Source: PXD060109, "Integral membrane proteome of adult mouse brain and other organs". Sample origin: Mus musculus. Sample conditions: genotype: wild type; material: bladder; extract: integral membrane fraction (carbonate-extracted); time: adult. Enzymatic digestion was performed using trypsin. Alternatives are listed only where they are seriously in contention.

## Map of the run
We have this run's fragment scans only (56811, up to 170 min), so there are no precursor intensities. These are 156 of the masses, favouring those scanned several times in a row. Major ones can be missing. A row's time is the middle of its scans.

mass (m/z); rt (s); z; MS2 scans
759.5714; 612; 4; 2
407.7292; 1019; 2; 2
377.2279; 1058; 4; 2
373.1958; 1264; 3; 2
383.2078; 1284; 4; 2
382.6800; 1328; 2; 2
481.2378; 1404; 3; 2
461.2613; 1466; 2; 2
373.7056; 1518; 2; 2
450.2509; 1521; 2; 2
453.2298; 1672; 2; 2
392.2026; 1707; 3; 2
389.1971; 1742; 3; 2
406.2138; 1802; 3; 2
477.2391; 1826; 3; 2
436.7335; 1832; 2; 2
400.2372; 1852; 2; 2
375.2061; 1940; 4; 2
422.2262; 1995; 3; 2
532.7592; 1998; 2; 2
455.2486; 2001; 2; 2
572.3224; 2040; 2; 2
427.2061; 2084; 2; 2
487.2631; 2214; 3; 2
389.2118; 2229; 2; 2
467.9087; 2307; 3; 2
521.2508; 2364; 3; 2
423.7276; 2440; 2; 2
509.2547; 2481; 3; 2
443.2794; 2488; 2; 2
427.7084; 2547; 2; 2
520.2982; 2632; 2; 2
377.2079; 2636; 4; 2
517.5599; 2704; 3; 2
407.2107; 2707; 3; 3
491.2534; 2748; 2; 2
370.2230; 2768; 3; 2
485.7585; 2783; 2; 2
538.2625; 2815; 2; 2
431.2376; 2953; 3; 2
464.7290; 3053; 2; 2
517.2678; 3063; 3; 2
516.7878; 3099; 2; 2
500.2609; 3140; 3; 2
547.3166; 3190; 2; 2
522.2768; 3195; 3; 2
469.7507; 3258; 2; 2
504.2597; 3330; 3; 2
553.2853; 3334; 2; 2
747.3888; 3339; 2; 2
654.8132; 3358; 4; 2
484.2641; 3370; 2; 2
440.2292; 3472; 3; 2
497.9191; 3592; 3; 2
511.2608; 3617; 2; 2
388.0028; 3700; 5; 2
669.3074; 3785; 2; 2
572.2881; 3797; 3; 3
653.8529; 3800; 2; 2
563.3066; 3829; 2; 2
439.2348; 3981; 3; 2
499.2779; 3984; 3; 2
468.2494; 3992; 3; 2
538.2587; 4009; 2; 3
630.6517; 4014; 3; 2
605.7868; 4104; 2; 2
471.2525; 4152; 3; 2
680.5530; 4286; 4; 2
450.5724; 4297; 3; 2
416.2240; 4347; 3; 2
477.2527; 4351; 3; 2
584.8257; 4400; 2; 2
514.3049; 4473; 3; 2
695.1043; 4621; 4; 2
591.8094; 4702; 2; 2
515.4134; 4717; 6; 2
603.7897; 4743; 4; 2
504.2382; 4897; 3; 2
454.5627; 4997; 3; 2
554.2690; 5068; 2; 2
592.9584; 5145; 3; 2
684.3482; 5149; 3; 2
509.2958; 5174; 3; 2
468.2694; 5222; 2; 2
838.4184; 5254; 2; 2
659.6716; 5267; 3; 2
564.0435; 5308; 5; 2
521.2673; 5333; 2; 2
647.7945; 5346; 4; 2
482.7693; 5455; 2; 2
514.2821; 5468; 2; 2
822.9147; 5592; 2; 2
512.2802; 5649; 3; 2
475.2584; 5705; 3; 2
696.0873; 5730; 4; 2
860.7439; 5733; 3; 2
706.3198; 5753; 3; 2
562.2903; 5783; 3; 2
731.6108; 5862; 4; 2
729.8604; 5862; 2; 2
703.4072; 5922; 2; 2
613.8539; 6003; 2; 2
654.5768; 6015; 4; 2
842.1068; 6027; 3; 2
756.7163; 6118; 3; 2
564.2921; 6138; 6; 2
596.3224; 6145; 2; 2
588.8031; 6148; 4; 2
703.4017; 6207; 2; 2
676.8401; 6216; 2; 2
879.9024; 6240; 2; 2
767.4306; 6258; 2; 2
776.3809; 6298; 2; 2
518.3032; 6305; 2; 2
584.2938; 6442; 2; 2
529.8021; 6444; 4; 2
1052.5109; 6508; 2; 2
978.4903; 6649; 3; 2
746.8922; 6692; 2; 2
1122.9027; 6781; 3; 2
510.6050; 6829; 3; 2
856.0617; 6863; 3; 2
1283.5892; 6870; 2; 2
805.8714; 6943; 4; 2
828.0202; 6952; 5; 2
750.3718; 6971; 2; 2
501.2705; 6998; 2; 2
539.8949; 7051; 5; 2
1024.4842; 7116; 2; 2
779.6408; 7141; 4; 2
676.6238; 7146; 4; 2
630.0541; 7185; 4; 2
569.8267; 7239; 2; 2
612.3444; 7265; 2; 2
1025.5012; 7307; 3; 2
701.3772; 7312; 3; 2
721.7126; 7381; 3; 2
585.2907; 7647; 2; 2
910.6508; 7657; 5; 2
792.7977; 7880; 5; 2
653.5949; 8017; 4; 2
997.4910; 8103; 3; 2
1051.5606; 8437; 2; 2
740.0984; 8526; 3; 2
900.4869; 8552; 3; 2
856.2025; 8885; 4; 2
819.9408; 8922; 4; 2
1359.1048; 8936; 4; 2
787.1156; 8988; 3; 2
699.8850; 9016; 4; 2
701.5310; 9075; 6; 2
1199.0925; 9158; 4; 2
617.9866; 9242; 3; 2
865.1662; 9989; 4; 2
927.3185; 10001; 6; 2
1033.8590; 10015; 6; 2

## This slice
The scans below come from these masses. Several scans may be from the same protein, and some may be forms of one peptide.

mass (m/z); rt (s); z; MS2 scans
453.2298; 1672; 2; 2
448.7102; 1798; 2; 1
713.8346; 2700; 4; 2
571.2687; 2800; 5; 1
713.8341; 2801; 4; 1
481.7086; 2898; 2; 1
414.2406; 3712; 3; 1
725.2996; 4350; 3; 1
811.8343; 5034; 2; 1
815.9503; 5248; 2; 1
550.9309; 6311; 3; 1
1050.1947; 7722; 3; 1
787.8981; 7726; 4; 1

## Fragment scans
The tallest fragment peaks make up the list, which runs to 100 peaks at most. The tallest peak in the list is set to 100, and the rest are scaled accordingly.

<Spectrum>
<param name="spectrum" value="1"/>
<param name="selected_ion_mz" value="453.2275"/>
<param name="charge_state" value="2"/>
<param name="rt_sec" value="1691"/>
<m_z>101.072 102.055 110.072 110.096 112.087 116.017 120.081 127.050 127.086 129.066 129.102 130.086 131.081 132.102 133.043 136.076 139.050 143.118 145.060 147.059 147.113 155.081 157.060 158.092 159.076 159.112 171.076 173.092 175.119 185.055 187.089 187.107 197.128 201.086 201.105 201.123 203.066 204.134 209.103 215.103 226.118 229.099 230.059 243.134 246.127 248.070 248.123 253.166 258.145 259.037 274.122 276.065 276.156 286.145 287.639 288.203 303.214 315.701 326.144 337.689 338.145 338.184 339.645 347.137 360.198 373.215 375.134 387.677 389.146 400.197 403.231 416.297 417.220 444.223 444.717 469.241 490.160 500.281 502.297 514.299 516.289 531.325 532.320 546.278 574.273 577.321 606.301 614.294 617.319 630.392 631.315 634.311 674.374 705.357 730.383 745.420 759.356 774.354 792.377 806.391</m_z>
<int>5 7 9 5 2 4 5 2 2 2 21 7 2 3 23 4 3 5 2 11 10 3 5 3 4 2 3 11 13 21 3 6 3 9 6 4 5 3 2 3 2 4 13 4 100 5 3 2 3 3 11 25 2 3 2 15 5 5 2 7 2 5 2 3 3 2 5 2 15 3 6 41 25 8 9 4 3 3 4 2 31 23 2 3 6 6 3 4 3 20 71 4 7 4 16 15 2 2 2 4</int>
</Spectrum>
First choice: C[Carbamidomethyl]DVDIRK, probability 99%
What each peak is:
ion	m/z
imm. R-NH3	112.087
y1-H2O	129.102
y1-NH3	130.086
a1	133.043
y1	147.113
a2	248.070
b2	276.065
y2	303.214
y5^2	315.701
a3	347.137
y6^2	373.215
b3	375.134
y3	416.297
precursor-H2O^2	444.223
precursor-NH3^2	444.717
b4	490.160
y4-NH3	514.299
y4	531.325
y5	630.392
y6	745.420

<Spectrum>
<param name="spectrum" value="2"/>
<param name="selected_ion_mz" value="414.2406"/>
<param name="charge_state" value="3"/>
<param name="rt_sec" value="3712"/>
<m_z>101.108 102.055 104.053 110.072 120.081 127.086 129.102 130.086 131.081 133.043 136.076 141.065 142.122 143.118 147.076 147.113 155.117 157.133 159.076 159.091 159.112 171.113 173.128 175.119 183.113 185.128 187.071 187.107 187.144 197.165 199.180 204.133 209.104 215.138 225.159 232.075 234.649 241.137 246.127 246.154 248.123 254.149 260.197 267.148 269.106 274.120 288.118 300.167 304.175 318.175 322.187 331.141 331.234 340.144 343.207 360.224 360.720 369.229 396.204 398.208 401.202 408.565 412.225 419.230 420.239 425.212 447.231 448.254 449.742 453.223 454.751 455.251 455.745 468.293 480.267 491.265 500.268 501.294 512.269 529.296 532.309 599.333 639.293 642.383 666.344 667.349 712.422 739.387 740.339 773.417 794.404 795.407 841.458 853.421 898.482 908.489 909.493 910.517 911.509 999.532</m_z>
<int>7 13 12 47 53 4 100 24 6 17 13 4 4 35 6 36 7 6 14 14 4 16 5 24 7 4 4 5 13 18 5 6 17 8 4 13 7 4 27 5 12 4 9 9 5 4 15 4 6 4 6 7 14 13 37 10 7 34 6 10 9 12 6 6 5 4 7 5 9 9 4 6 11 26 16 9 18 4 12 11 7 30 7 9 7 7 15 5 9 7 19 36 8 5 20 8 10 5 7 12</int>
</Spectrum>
First choice: KITGEIMHALK, probability 99%
What each peak is:
ion	m/z
a1	101.108
imm. E	102.055
imm. M	104.053
imm. H	110.072
y1-H2O	129.102
y1-NH3	130.086
y1	147.113
b2-NH3	225.159
y4^2	234.649
y2	260.197
TGE internal	288.118
y5^2	300.167
HAL internal	322.187
y3	331.234
MHA internal	340.144
ITGE internal	401.202
precursor-NH3^3	408.565
y7-H2O^2	412.225
b8-NH3^2	447.231
y8^2	449.742
b8^2	455.745
y4	468.293
b9^2	491.265
y9^2	500.268
b5-NH3	512.269
b5	529.296
y5	599.333
b6	642.383
y6	712.422
b7	773.417
y7	841.458
y8	898.482
y9	999.532
Likely also present: VAC[Carbamidomethyl]IGAWHPAR/3 at m/z 413.21, with b2 171.113, y1 175.119, y2 246.154, b3 331.141, y3 343.207, y4 480.267, y5 666.344, y7 794.404

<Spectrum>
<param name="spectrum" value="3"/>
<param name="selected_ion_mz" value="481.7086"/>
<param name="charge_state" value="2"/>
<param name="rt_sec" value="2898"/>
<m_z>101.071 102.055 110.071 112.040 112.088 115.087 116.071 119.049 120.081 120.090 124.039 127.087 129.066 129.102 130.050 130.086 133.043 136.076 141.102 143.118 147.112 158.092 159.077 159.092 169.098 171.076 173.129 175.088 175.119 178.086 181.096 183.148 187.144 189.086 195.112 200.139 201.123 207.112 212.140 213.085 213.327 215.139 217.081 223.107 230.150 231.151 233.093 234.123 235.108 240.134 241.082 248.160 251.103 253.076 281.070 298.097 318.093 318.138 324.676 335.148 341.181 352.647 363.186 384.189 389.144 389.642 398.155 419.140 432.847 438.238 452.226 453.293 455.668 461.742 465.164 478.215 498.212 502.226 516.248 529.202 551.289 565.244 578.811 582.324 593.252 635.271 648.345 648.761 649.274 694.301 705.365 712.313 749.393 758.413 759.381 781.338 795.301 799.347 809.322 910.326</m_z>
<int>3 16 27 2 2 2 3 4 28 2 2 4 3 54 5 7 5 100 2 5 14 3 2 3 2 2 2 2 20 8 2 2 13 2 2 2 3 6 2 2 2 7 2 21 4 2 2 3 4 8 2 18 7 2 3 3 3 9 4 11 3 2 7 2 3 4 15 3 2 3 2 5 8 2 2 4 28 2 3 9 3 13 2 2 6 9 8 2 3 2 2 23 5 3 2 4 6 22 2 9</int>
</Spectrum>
First choice: YSFSDDTK, probability 99%
What each peak is:
ion	m/z
imm. F	120.081
y1-H2O	129.102
y1-NH3	130.086
imm. Y	136.076
y1	147.112
a2	223.107
y2-H2O	230.150
b2-H2O	233.093
y2	248.160
b2	251.103
SDD internal	318.093
y3	363.186
SDDT internal	419.140
FSDD internal	465.164
y4	478.215
y5	565.244
y6-H2O	694.301
y6	712.313
y7-H2O	781.338
y7	799.347
Likely also present: TITPVYNR/2 at m/z 482.27, with y1 175.119, b2 215.139, y3 452.226, y4 551.289, y5 648.345, y6 749.393

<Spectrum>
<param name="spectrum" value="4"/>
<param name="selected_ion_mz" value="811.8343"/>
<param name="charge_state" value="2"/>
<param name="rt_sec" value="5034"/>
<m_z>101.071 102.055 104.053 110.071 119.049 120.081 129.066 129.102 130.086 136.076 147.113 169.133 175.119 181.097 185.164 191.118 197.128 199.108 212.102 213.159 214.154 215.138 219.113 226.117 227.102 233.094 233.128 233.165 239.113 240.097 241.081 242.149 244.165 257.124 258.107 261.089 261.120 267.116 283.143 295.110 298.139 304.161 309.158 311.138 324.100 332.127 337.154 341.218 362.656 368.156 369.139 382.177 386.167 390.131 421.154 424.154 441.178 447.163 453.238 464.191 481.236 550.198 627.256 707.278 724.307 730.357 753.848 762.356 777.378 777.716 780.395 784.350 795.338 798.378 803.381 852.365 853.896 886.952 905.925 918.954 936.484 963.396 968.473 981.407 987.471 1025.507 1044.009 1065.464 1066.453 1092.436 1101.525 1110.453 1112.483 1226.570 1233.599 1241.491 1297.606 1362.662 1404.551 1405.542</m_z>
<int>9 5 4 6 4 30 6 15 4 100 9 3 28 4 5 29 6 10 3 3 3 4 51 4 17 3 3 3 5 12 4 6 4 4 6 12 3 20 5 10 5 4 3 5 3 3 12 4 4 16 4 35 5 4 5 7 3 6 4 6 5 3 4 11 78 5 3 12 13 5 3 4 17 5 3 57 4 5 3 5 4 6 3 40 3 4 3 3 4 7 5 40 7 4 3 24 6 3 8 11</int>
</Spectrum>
First choice: AFYMEEGAPYC[Carbamidomethyl]ER, probability 99%
What each peak is:
ion	m/z
GA-CO internal	101.071
imm. E	102.055
imm. M	104.053
imm. F	120.081
GA internal	129.066
imm. Y	136.076
y1	175.119
a2	191.118
b2	219.113
GAP internal	226.117
ME-CO internal	233.094
EGA-H2O internal	240.097
EGA internal	258.107
ME internal	261.089
YM-CO internal	267.116
FY-CO internal	283.143
YM internal	295.110
y2	304.161
FY internal	311.138
YC[Carbamidomethyl] internal	324.100
b3	382.177
MEE internal	390.131
PYC[Carbamidomethyl] internal	421.154
YME internal	424.154
y3-NH3	447.163
y3	464.191
PYC[Carbamidomethyl]E internal	550.198
y4	627.256
y5-NH3	707.278
y5	724.307
y6	795.338
y7	852.365
y8-H2O	963.396
y8	981.407
y9-H2O	1092.436
y9	1110.453
y10	1241.491
y11	1404.551

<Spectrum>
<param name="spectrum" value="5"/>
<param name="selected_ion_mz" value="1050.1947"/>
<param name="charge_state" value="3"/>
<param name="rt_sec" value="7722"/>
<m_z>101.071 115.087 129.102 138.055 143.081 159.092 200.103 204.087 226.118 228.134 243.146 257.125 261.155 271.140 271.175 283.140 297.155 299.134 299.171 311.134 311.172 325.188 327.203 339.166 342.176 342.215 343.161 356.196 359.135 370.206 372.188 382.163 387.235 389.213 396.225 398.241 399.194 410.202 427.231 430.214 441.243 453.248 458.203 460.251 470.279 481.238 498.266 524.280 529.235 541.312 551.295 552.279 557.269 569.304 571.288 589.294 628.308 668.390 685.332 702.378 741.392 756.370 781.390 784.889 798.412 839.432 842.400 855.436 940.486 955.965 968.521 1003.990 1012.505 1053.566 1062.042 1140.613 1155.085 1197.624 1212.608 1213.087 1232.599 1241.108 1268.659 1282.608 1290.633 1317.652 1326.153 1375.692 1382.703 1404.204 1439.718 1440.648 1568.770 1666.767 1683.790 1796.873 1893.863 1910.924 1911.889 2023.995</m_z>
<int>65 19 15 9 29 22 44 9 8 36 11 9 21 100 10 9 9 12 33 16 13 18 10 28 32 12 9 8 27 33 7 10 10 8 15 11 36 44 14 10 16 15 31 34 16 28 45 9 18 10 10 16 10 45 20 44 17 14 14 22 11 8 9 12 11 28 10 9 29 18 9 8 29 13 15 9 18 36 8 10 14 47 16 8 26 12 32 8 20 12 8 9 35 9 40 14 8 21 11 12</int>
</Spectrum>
First choice: AAQAGVAVGDWVLNIDGENAGSLTHIEAQNK, probability 99%
What each peak is:
ion	m/z
imm. Q	101.071
a2	115.087
y1-H2O	129.102
b2	143.081
imm. W	159.092
AQ internal	200.103
LN internal	228.134
a3	243.146
QAG internal	257.125
y2	261.155
b3	271.140
AGVA internal	299.171
VLN internal	327.203
b4	342.176
NID internal	343.161
GDW internal	359.135
y3-NH3	372.188
y3	389.213
b5	399.194
VGDW internal	458.203
y4	460.251
b6-NH3	481.238
b6	498.266
a7	541.312
b7-H2O	551.295
b7-NH3	552.279
b7	569.304
y5-H2O	571.288
y5	589.294
y6	702.378
y14^2	756.370
y15^2	784.889
y7	839.432
y16^2	842.400
y8	940.486
y18^2	955.965
y19-NH3^2	1003.990
y19^2	1012.505
y9	1053.566
y20^2	1062.042
y10	1140.613
y21^2	1155.085
y11	1197.624
y22^2	1212.608
y23-NH3^2	1232.599
y23^2	1241.108
y12	1268.659
y24^2	1290.633
y25-NH3^2	1317.652
y25^2	1326.153
y26^2	1375.692
y13	1382.703
y27^2	1404.204
y28^2	1439.718
y15	1568.770
y16-NH3	1666.767
y16	1683.790
y17	1796.873
y18	1910.924
y19	2023.995

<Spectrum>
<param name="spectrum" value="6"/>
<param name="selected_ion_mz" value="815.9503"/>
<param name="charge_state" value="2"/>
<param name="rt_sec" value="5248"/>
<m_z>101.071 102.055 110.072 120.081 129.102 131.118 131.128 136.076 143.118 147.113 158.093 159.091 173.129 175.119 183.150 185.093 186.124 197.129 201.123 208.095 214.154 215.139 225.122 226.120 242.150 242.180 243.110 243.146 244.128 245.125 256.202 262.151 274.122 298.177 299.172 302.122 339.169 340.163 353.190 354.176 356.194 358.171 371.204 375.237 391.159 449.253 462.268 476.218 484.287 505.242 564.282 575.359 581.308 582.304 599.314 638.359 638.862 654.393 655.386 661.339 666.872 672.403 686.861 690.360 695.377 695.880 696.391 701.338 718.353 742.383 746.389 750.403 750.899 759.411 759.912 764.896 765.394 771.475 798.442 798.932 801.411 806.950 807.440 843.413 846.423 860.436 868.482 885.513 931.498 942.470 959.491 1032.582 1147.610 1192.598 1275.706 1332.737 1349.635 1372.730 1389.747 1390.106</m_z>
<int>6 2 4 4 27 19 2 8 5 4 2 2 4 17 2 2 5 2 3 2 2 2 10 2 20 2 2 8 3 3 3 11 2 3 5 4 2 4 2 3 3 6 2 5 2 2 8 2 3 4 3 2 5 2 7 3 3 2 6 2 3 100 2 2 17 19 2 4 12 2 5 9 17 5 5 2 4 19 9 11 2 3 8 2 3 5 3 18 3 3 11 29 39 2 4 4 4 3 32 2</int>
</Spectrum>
First choice: LQGGKDFNVPLSISR, probability 99%
What each peak is:
ion	m/z
imm. Q	101.071
imm. F	120.081
y1-NH3	158.093
LS-CO internal	173.129
y1	175.119
GK internal	186.124
VP internal	197.129
LS internal	201.123
a2	214.154
b2-NH3	225.122
b2	242.150
QGG internal	243.110
GGK internal	243.146
KD internal	244.128
y2-NH3	245.125
y2	262.151
PLS internal	298.177
b3	299.172
b4-NH3	339.169
b4	356.194
GGKD internal	358.171
QGGK internal	371.204
y3	375.237
y4	462.268
DFNV internal	476.218
b5	484.287
KDFN internal	505.242
y5	575.359
b6-H2O	581.308
b6	599.314
y11^2	638.359
y11^2 isotope	638.862
y6-H2O	654.393
y6-NH3	655.386
y12^2	666.872
y6	672.403
y13-NH3^2	686.861
y13^2	695.377
y13^2 isotope	695.880
b7	746.389
y14-H2O^2	750.403
y14-NH3^2	750.899
y14^2	759.411
y14^2 isotope	759.912
y7	771.475
precursor-H2O^2	806.950
precursor-NH3^2	807.440
b8-NH3	843.413
b8	860.436
y8-NH3	868.482
y8	885.513
a9	931.498
b9-NH3	942.470
b9	959.491
y9	1032.582
y10	1147.610
y11	1275.706
y12	1332.737
y13-NH3	1372.730
y13	1389.747

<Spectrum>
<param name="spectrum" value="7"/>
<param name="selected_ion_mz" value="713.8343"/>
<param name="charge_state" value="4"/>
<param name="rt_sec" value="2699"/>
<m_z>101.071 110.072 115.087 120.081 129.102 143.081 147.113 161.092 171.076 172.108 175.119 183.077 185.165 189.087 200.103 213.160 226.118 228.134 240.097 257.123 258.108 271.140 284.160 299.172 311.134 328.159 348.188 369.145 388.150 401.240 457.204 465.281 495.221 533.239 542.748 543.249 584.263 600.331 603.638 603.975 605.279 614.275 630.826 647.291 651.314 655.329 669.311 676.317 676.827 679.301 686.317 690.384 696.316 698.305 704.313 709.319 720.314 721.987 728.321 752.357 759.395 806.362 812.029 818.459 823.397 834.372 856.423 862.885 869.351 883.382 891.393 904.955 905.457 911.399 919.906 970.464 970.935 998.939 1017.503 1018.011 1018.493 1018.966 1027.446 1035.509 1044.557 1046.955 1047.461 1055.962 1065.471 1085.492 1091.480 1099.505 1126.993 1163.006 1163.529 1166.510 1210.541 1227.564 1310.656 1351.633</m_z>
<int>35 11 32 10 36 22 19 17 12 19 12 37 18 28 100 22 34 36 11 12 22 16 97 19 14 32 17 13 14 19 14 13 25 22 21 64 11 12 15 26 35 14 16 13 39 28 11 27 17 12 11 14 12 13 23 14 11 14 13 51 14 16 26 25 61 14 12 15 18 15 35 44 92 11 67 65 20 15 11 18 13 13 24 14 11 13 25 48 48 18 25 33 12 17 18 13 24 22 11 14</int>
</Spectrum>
First choice: TSIVQAAAGGGTGGGSNN[Deamidated]GKTPVC[Carbamidomethyl]HQC[Carbamidomethyl]HK, probability 90%; alternatively TSIVQAAAGGGTGGGSN[Deamidated]NGKTPVC[Carbamidomethyl]HQC[Carbamidomethyl]HK, probability 10%
Same sequence; the site is what is uncertain.
What each peak is, assuming the first:
ion	m/z
imm. Q	101.071
imm. H	110.072
y1-H2O	129.102
y1	147.113
a2	161.092
b2-H2O	171.076
b2	189.087
AAG internal	200.103
AAGG internal	257.123
QAA internal	271.140
b3-H2O	284.160
VQA internal	299.172
b4	401.240
y8^2	533.239
b6	600.331
y18^3	647.291
y11^2	676.317
y21^3	704.313
y5	709.319
y14^2	834.372
y15^2	862.885
y6	869.351
y16^2	891.393
y17-NH3^2	911.399
y17^2	919.906
y19^2	998.939
y20^2	1027.446
y21-H2O^2	1046.955
y21-H2O^2 isotope	1047.461
y21^2	1055.962
y8	1065.471
y22^2	1091.480
y23^2	1126.993
y9	1166.510
y11	1351.633

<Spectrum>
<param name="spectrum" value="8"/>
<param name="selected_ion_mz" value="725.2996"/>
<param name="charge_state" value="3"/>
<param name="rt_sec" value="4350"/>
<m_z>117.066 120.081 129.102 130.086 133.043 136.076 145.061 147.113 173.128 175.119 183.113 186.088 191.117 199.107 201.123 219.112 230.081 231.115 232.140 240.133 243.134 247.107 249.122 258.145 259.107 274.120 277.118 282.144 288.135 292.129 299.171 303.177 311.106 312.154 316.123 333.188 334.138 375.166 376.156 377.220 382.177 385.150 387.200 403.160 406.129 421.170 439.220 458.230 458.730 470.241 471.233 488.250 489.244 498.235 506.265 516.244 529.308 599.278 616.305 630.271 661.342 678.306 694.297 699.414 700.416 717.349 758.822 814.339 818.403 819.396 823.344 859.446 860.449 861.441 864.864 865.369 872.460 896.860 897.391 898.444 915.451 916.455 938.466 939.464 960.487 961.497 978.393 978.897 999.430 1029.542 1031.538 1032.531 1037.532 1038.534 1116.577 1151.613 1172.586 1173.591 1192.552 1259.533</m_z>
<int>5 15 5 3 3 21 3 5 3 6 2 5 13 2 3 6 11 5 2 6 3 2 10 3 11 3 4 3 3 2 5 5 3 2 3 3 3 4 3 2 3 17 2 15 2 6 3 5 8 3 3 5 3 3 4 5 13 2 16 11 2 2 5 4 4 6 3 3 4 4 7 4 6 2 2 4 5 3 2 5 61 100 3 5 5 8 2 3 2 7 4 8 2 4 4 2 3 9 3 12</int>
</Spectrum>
First choice: AFYM[Oxidation]EEGAPYC[Carbamidomethyl]ERDYEK, probability 99%
What each peak is:
ion	m/z
imm. F	120.081
y1-H2O	129.102
y1-NH3	130.086
imm. C(cam)	133.043
imm. Y	136.076
y1	147.113
a2	191.117
b2	219.112
y2-H2O	258.145
b3	382.177
y3	439.220
y9^2	630.271
y11^2	694.297
y12^2	758.822
y13-H2O^2	814.339
y13^2	823.344
y14-CH4SO^2	864.864
y14-CH4SO^2 isotope	865.369
y14^2	896.860
y15^2	978.393
y15^2 isotope	978.897
y7	999.430
y9	1259.533
Likely also present: GSLC[Carbamidomethyl]ATC[Carbamidomethyl]GLPVTGR/2 at m/z 724.85, with b2 145.061, y1 175.119, y2 232.140, y3 333.188, y5 529.308, y7 699.414, y8 859.446, y9 960.487

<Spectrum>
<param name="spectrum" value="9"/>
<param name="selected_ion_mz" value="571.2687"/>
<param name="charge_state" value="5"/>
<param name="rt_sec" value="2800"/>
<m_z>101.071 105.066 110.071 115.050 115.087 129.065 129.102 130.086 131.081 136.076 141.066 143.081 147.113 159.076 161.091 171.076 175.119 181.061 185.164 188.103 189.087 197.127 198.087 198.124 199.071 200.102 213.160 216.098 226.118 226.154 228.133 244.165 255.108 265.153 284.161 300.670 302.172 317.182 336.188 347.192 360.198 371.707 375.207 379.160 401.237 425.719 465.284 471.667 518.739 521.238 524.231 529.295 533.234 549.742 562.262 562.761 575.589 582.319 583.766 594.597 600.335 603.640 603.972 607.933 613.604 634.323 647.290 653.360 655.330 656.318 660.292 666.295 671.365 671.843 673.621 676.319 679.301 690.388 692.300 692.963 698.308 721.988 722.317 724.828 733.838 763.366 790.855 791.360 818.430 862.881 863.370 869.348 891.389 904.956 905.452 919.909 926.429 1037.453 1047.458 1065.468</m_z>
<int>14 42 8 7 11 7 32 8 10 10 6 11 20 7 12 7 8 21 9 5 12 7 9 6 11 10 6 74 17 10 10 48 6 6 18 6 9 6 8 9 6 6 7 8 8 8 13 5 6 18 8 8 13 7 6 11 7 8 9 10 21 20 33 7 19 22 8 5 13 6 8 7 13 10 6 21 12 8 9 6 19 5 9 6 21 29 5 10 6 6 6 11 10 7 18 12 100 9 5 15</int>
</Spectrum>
The same neutral mass as scan 7, in a different charge state, but 2 min later. Shared peaks include that scan's y6, y8, y8^2, y11^2, y15^2, y16^2, y17^2 and y18^3.
First choice: TSIVQAAAGGGTGGGSNN[Deamidated]GKTPVC[Carbamidomethyl]HQC[Carbamidomethyl]HK, probability 95%
What each peak is:
ion	m/z
imm. Q	101.071
imm. H	110.071
y1-H2O	129.102
y1-NH3	130.086
y1	147.113
a2	161.091
b2-H2O	171.076
b2	189.087
GGT-H2O internal	198.087
AAG internal	200.102
GGT internal	216.098
b3-H2O	284.161
b3	302.172
b4	401.237
b5	529.295
y8^2	533.234
y15^3	575.589
b6-H2O	582.319
y9^2	583.766
y16^3	594.597
b6	600.335
y17^3	613.604
y18^3	647.290
b7-H2O	653.360
y19^3	666.295
b7	671.365
y11^2	676.319
y5-NH3	692.300
y12-H2O^2	724.828
y12^2	733.838
y13^2	790.855
y15^2	862.881
y6	869.348
y16^2	891.389
y17^2	919.909
y21-NH3^2	1047.458
y8	1065.468

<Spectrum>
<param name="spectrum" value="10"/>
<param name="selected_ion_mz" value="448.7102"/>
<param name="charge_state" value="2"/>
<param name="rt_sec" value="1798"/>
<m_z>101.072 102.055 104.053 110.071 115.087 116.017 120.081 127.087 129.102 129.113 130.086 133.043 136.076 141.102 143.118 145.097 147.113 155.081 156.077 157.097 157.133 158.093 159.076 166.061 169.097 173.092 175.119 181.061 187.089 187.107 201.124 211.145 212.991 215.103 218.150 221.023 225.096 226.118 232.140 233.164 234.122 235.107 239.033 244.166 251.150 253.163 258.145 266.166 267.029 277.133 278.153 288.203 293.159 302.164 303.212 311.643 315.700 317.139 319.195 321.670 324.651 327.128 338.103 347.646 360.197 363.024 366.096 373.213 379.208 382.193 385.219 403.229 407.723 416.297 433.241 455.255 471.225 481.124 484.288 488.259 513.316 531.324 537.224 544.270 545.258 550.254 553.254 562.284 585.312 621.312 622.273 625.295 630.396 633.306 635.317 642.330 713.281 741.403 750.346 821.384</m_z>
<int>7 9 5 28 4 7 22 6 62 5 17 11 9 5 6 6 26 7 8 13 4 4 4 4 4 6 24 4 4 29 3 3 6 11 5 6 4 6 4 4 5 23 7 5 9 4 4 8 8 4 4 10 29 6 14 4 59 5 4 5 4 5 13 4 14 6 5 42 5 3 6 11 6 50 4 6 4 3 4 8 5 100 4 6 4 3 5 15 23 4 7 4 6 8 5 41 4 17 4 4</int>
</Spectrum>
Compared with scan 1, this peptide measures about 9.03 Da lighter. Recurring here: that scan's y1, y2, y3, y4, y5, y5^2 and y6^2. Moved by the same mass: scan 1's b2 to 267.029, b3 to 366.096, b4 to 481.124.
First choice: C[Trioxidation]DVDIRK, probability 85%
What each peak is:
ion	m/z
y1-H2O	129.102
imm. R	129.113
y1-NH3	130.086
y1	147.113
a2	239.033
y4^2	266.166
b2	267.029
y2	303.212
y5^2	315.700
a3	338.103
b3	366.096
y6^2	373.213
DIR internal	385.219
y3	416.297
b4	481.124
VDIR internal	484.288
y4-H2O	513.316
y4	531.324
y5	630.396

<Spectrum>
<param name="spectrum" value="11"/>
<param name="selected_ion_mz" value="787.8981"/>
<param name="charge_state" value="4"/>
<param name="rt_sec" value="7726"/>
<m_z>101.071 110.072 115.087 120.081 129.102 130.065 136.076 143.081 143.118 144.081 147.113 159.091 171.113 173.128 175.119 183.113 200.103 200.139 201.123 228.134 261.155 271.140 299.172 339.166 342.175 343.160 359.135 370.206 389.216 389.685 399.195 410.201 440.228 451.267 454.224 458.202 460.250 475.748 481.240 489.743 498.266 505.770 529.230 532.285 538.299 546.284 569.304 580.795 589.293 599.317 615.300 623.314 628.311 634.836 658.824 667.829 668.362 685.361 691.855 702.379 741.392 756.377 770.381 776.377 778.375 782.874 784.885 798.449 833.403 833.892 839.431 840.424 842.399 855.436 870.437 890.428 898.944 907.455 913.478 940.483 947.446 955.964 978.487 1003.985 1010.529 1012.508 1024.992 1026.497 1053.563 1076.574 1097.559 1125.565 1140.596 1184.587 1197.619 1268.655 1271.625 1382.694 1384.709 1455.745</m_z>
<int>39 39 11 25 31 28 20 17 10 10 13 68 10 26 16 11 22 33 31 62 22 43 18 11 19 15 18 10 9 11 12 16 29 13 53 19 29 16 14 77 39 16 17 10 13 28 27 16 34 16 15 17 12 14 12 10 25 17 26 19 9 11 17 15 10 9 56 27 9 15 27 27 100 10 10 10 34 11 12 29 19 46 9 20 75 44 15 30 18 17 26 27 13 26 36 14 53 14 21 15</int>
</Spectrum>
The same neutral mass as scan 5, at another charge and at about the same time. Recurring here: scan 5's y11, y12, y13, y14^2, y15^2, y16^2, y18^2 and y19^2.
First choice: AAQAGVAVGDWVLNIDGENAGSLTHIEAQNK, probability 99%
What each peak is:
ion	m/z
imm. Q	101.071
imm. H	110.072
a2	115.087
y1-H2O	129.102
b2	143.081
VA-CO internal	143.118
y1	147.113
imm. W	159.091
VA internal	171.113
AQ internal	200.103
LN-CO internal	200.139
LN internal	228.134
y2	261.155
b3	271.140
AGVA internal	299.172
b4	342.175
NID internal	343.160
GDW internal	359.135
y3	389.216
b5	399.195
VGDW internal	458.202
y4	460.250
b6-NH3	481.240
b6	498.266
b7	569.304
y5	589.293
y11^2	599.317
y12^2	634.836
b8	668.362
y13^2	691.855
y6	702.379
y14^2	756.377
y21^3	770.381
y15-NH3^2	776.377
y15^2	784.885
y16-H2O^2	833.403
y16-NH3^2	833.892
y7	839.431
b10	840.424
y16^2	842.399
y17-NH3^2	890.428
y17^2	898.944
y8	940.483
y18-NH3^2	947.446
y18^2	955.964
y19-NH3^2	1003.985
y19^2	1012.508
b11	1026.497
y9	1053.563
b12	1125.565
y10	1140.596
y11	1197.619
y12	1268.655
b26-H2O^2	1271.625
y13	1382.694
Likely also present: SLLHGDFHALSSSPDLFSYIR/3 at m/z 788.07, with y1 175.119, b2 201.123, b4 451.267, y4 538.299, b6 623.314, y5 685.361, y6 798.449, y7 913.478, y8 1010.529, y9 1097.559, y10 1184.587, y12 1384.709, y13 1455.745

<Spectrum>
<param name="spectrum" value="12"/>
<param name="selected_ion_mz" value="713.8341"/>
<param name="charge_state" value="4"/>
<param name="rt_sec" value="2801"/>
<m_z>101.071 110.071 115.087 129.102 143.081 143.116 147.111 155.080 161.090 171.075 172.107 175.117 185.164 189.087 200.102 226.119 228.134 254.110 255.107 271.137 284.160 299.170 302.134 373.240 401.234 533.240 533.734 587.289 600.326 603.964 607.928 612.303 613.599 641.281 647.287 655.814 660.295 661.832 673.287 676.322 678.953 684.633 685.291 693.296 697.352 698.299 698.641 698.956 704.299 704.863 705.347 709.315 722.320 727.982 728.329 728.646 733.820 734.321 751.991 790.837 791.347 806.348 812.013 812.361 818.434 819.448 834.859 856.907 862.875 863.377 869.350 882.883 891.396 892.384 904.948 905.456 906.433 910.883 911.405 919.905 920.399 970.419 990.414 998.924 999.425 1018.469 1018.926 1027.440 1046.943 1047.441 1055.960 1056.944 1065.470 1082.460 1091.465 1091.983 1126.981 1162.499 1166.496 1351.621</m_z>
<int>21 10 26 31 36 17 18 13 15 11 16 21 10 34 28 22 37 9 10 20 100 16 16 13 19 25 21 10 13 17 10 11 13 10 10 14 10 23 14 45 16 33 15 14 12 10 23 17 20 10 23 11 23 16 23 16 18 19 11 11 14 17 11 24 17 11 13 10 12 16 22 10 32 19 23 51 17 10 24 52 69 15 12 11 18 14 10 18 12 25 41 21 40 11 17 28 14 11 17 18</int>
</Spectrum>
The same neutral mass as scan 9, in a different charge state and at about the same time. Shared peaks include scan 9's y8^2, y11^2, y13^2, y15^2, y16^2, y17^2, y17^3 and y18^3.
First choice: TSIVQAAAGGGTGGGSNN[Deamidated]GKTPVC[Carbamidomethyl]HQC[Carbamidomethyl]HK, probability 95%
What each peak is:
ion	m/z
imm. Q	101.071
imm. H	110.071
AA-CO internal	115.087
y1-H2O	129.102
AA internal	143.081
y1	147.111
a2	161.090
b2-H2O	171.075
QA-CO internal	172.107
b2	189.087
QA internal	200.102
QAA internal	271.137
b3-H2O	284.160
VQA internal	299.170
a4	373.240
b4	401.234
y8^2	533.240
b6	600.326
y17^3	613.599
y18^3	647.287
y11^2	676.322
y20^3	685.291
y21^3	704.299
y5	709.315
y22^3	727.982
y12^2	733.820
y12^2 isotope	734.321
y13^2	790.837
y15^2	862.875
y15^2 isotope	863.377
y6	869.350
y16-NH3^2	882.883
y16^2	891.396
y17-H2O^2	910.883
y17-NH3^2	911.405
y17^2	919.905
y17^2 isotope	920.399
y18^2	970.419
y19-NH3^2	990.414
y19^2	998.924
y19^2 isotope	999.425
y20-NH3^2	1018.926
y20^2	1027.440
y21-H2O^2	1046.943
y21-NH3^2	1047.441
y21^2	1055.960
y8	1065.470
y22-H2O^2	1082.460
y22^2	1091.465
y23^2	1126.981
y24^2	1162.499
y9	1166.496
y11	1351.621

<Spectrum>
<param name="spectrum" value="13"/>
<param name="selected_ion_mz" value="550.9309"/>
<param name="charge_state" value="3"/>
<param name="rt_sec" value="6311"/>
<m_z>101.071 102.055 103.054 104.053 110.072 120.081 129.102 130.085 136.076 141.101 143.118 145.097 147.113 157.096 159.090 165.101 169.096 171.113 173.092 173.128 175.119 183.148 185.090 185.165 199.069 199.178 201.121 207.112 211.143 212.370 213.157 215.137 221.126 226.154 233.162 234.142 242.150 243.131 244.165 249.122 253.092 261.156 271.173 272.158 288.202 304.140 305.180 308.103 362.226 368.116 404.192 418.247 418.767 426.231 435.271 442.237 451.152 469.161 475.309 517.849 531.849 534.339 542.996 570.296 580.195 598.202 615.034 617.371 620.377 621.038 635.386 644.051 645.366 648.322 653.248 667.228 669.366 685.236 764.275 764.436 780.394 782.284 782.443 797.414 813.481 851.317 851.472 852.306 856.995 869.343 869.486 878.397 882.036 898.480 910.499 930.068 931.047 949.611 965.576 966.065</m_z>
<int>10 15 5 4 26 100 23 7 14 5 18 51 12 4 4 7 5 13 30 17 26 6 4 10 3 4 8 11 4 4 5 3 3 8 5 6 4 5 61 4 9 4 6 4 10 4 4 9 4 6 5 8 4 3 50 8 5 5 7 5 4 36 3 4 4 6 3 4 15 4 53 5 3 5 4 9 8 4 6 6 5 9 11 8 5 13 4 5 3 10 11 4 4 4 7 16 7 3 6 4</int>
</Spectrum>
First choice: SPHDDTESFTVFLR, probability 99%
What each peak is:
ion	m/z
imm. E	102.055
imm. H	110.072
imm. F	120.081
a2	157.096
y1	175.119
b2	185.090
y2-NH3	271.173
y2	288.202
b3-H2O	304.140
y3-NH3	418.247
y3	435.271
y4	534.339
y5-H2O	617.371
y5	635.386
b6	653.248
b7-H2O	764.275
y6-H2O	764.436
b7	782.284
y6	782.443
b8-H2O	851.317
y7-H2O	851.472
b8	869.343
y7	869.486

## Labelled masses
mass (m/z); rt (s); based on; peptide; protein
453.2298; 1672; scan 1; C[Carbamidomethyl]DVDIRK; Actg1 (or a close relative)
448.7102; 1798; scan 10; C[Trioxidation]DVDIRK; Actg1 (or a close relative)
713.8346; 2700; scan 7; TSIVQAAAGGGTGGGSNN[Deamidated]GKTPVC[Carbamidomethyl]HQC[Carbamidomethyl]HK (site uncertain); Pdlim7
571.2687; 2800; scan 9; TSIVQAAAGGGTGGGSNN[Deamidated]GKTPVC[Carbamidomethyl]HQC[Carbamidomethyl]HK; Pdlim7
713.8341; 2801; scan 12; TSIVQAAAGGGTGGGSNN[Deamidated]GKTPVC[Carbamidomethyl]HQC[Carbamidomethyl]HK; Pdlim7
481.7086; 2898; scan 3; YSFSDDTK; Sorbs1
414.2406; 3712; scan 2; KITGEIMHALK; Pdlim7
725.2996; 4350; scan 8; AFYM[Oxidation]EEGAPYC[Carbamidomethyl]ERDYEK; Pdlim7
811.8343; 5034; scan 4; AFYMEEGAPYC[Carbamidomethyl]ER; Pdlim7
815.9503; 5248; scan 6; LQGGKDFNVPLSISR; Pdlim7
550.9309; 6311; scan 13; SPHDDTESFTVFLR; Slc30a9
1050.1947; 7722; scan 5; AAQAGVAVGDWVLNIDGENAGSLTHIEAQNK; Pdlim7
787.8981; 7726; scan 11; AAQAGVAVGDWVLNIDGENAGSLTHIEAQNK; Pdlim7

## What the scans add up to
- Scans 2, 4, 5, 6, 7, 8, 9, 11 and 12: 6 peptides of PDZ and LIM domain protein 7 (Pdlim7, Q3TJD7). These scans cover residues 18-32, 39-69, 259-287, 347-357 and 378-394 of its 457 residues.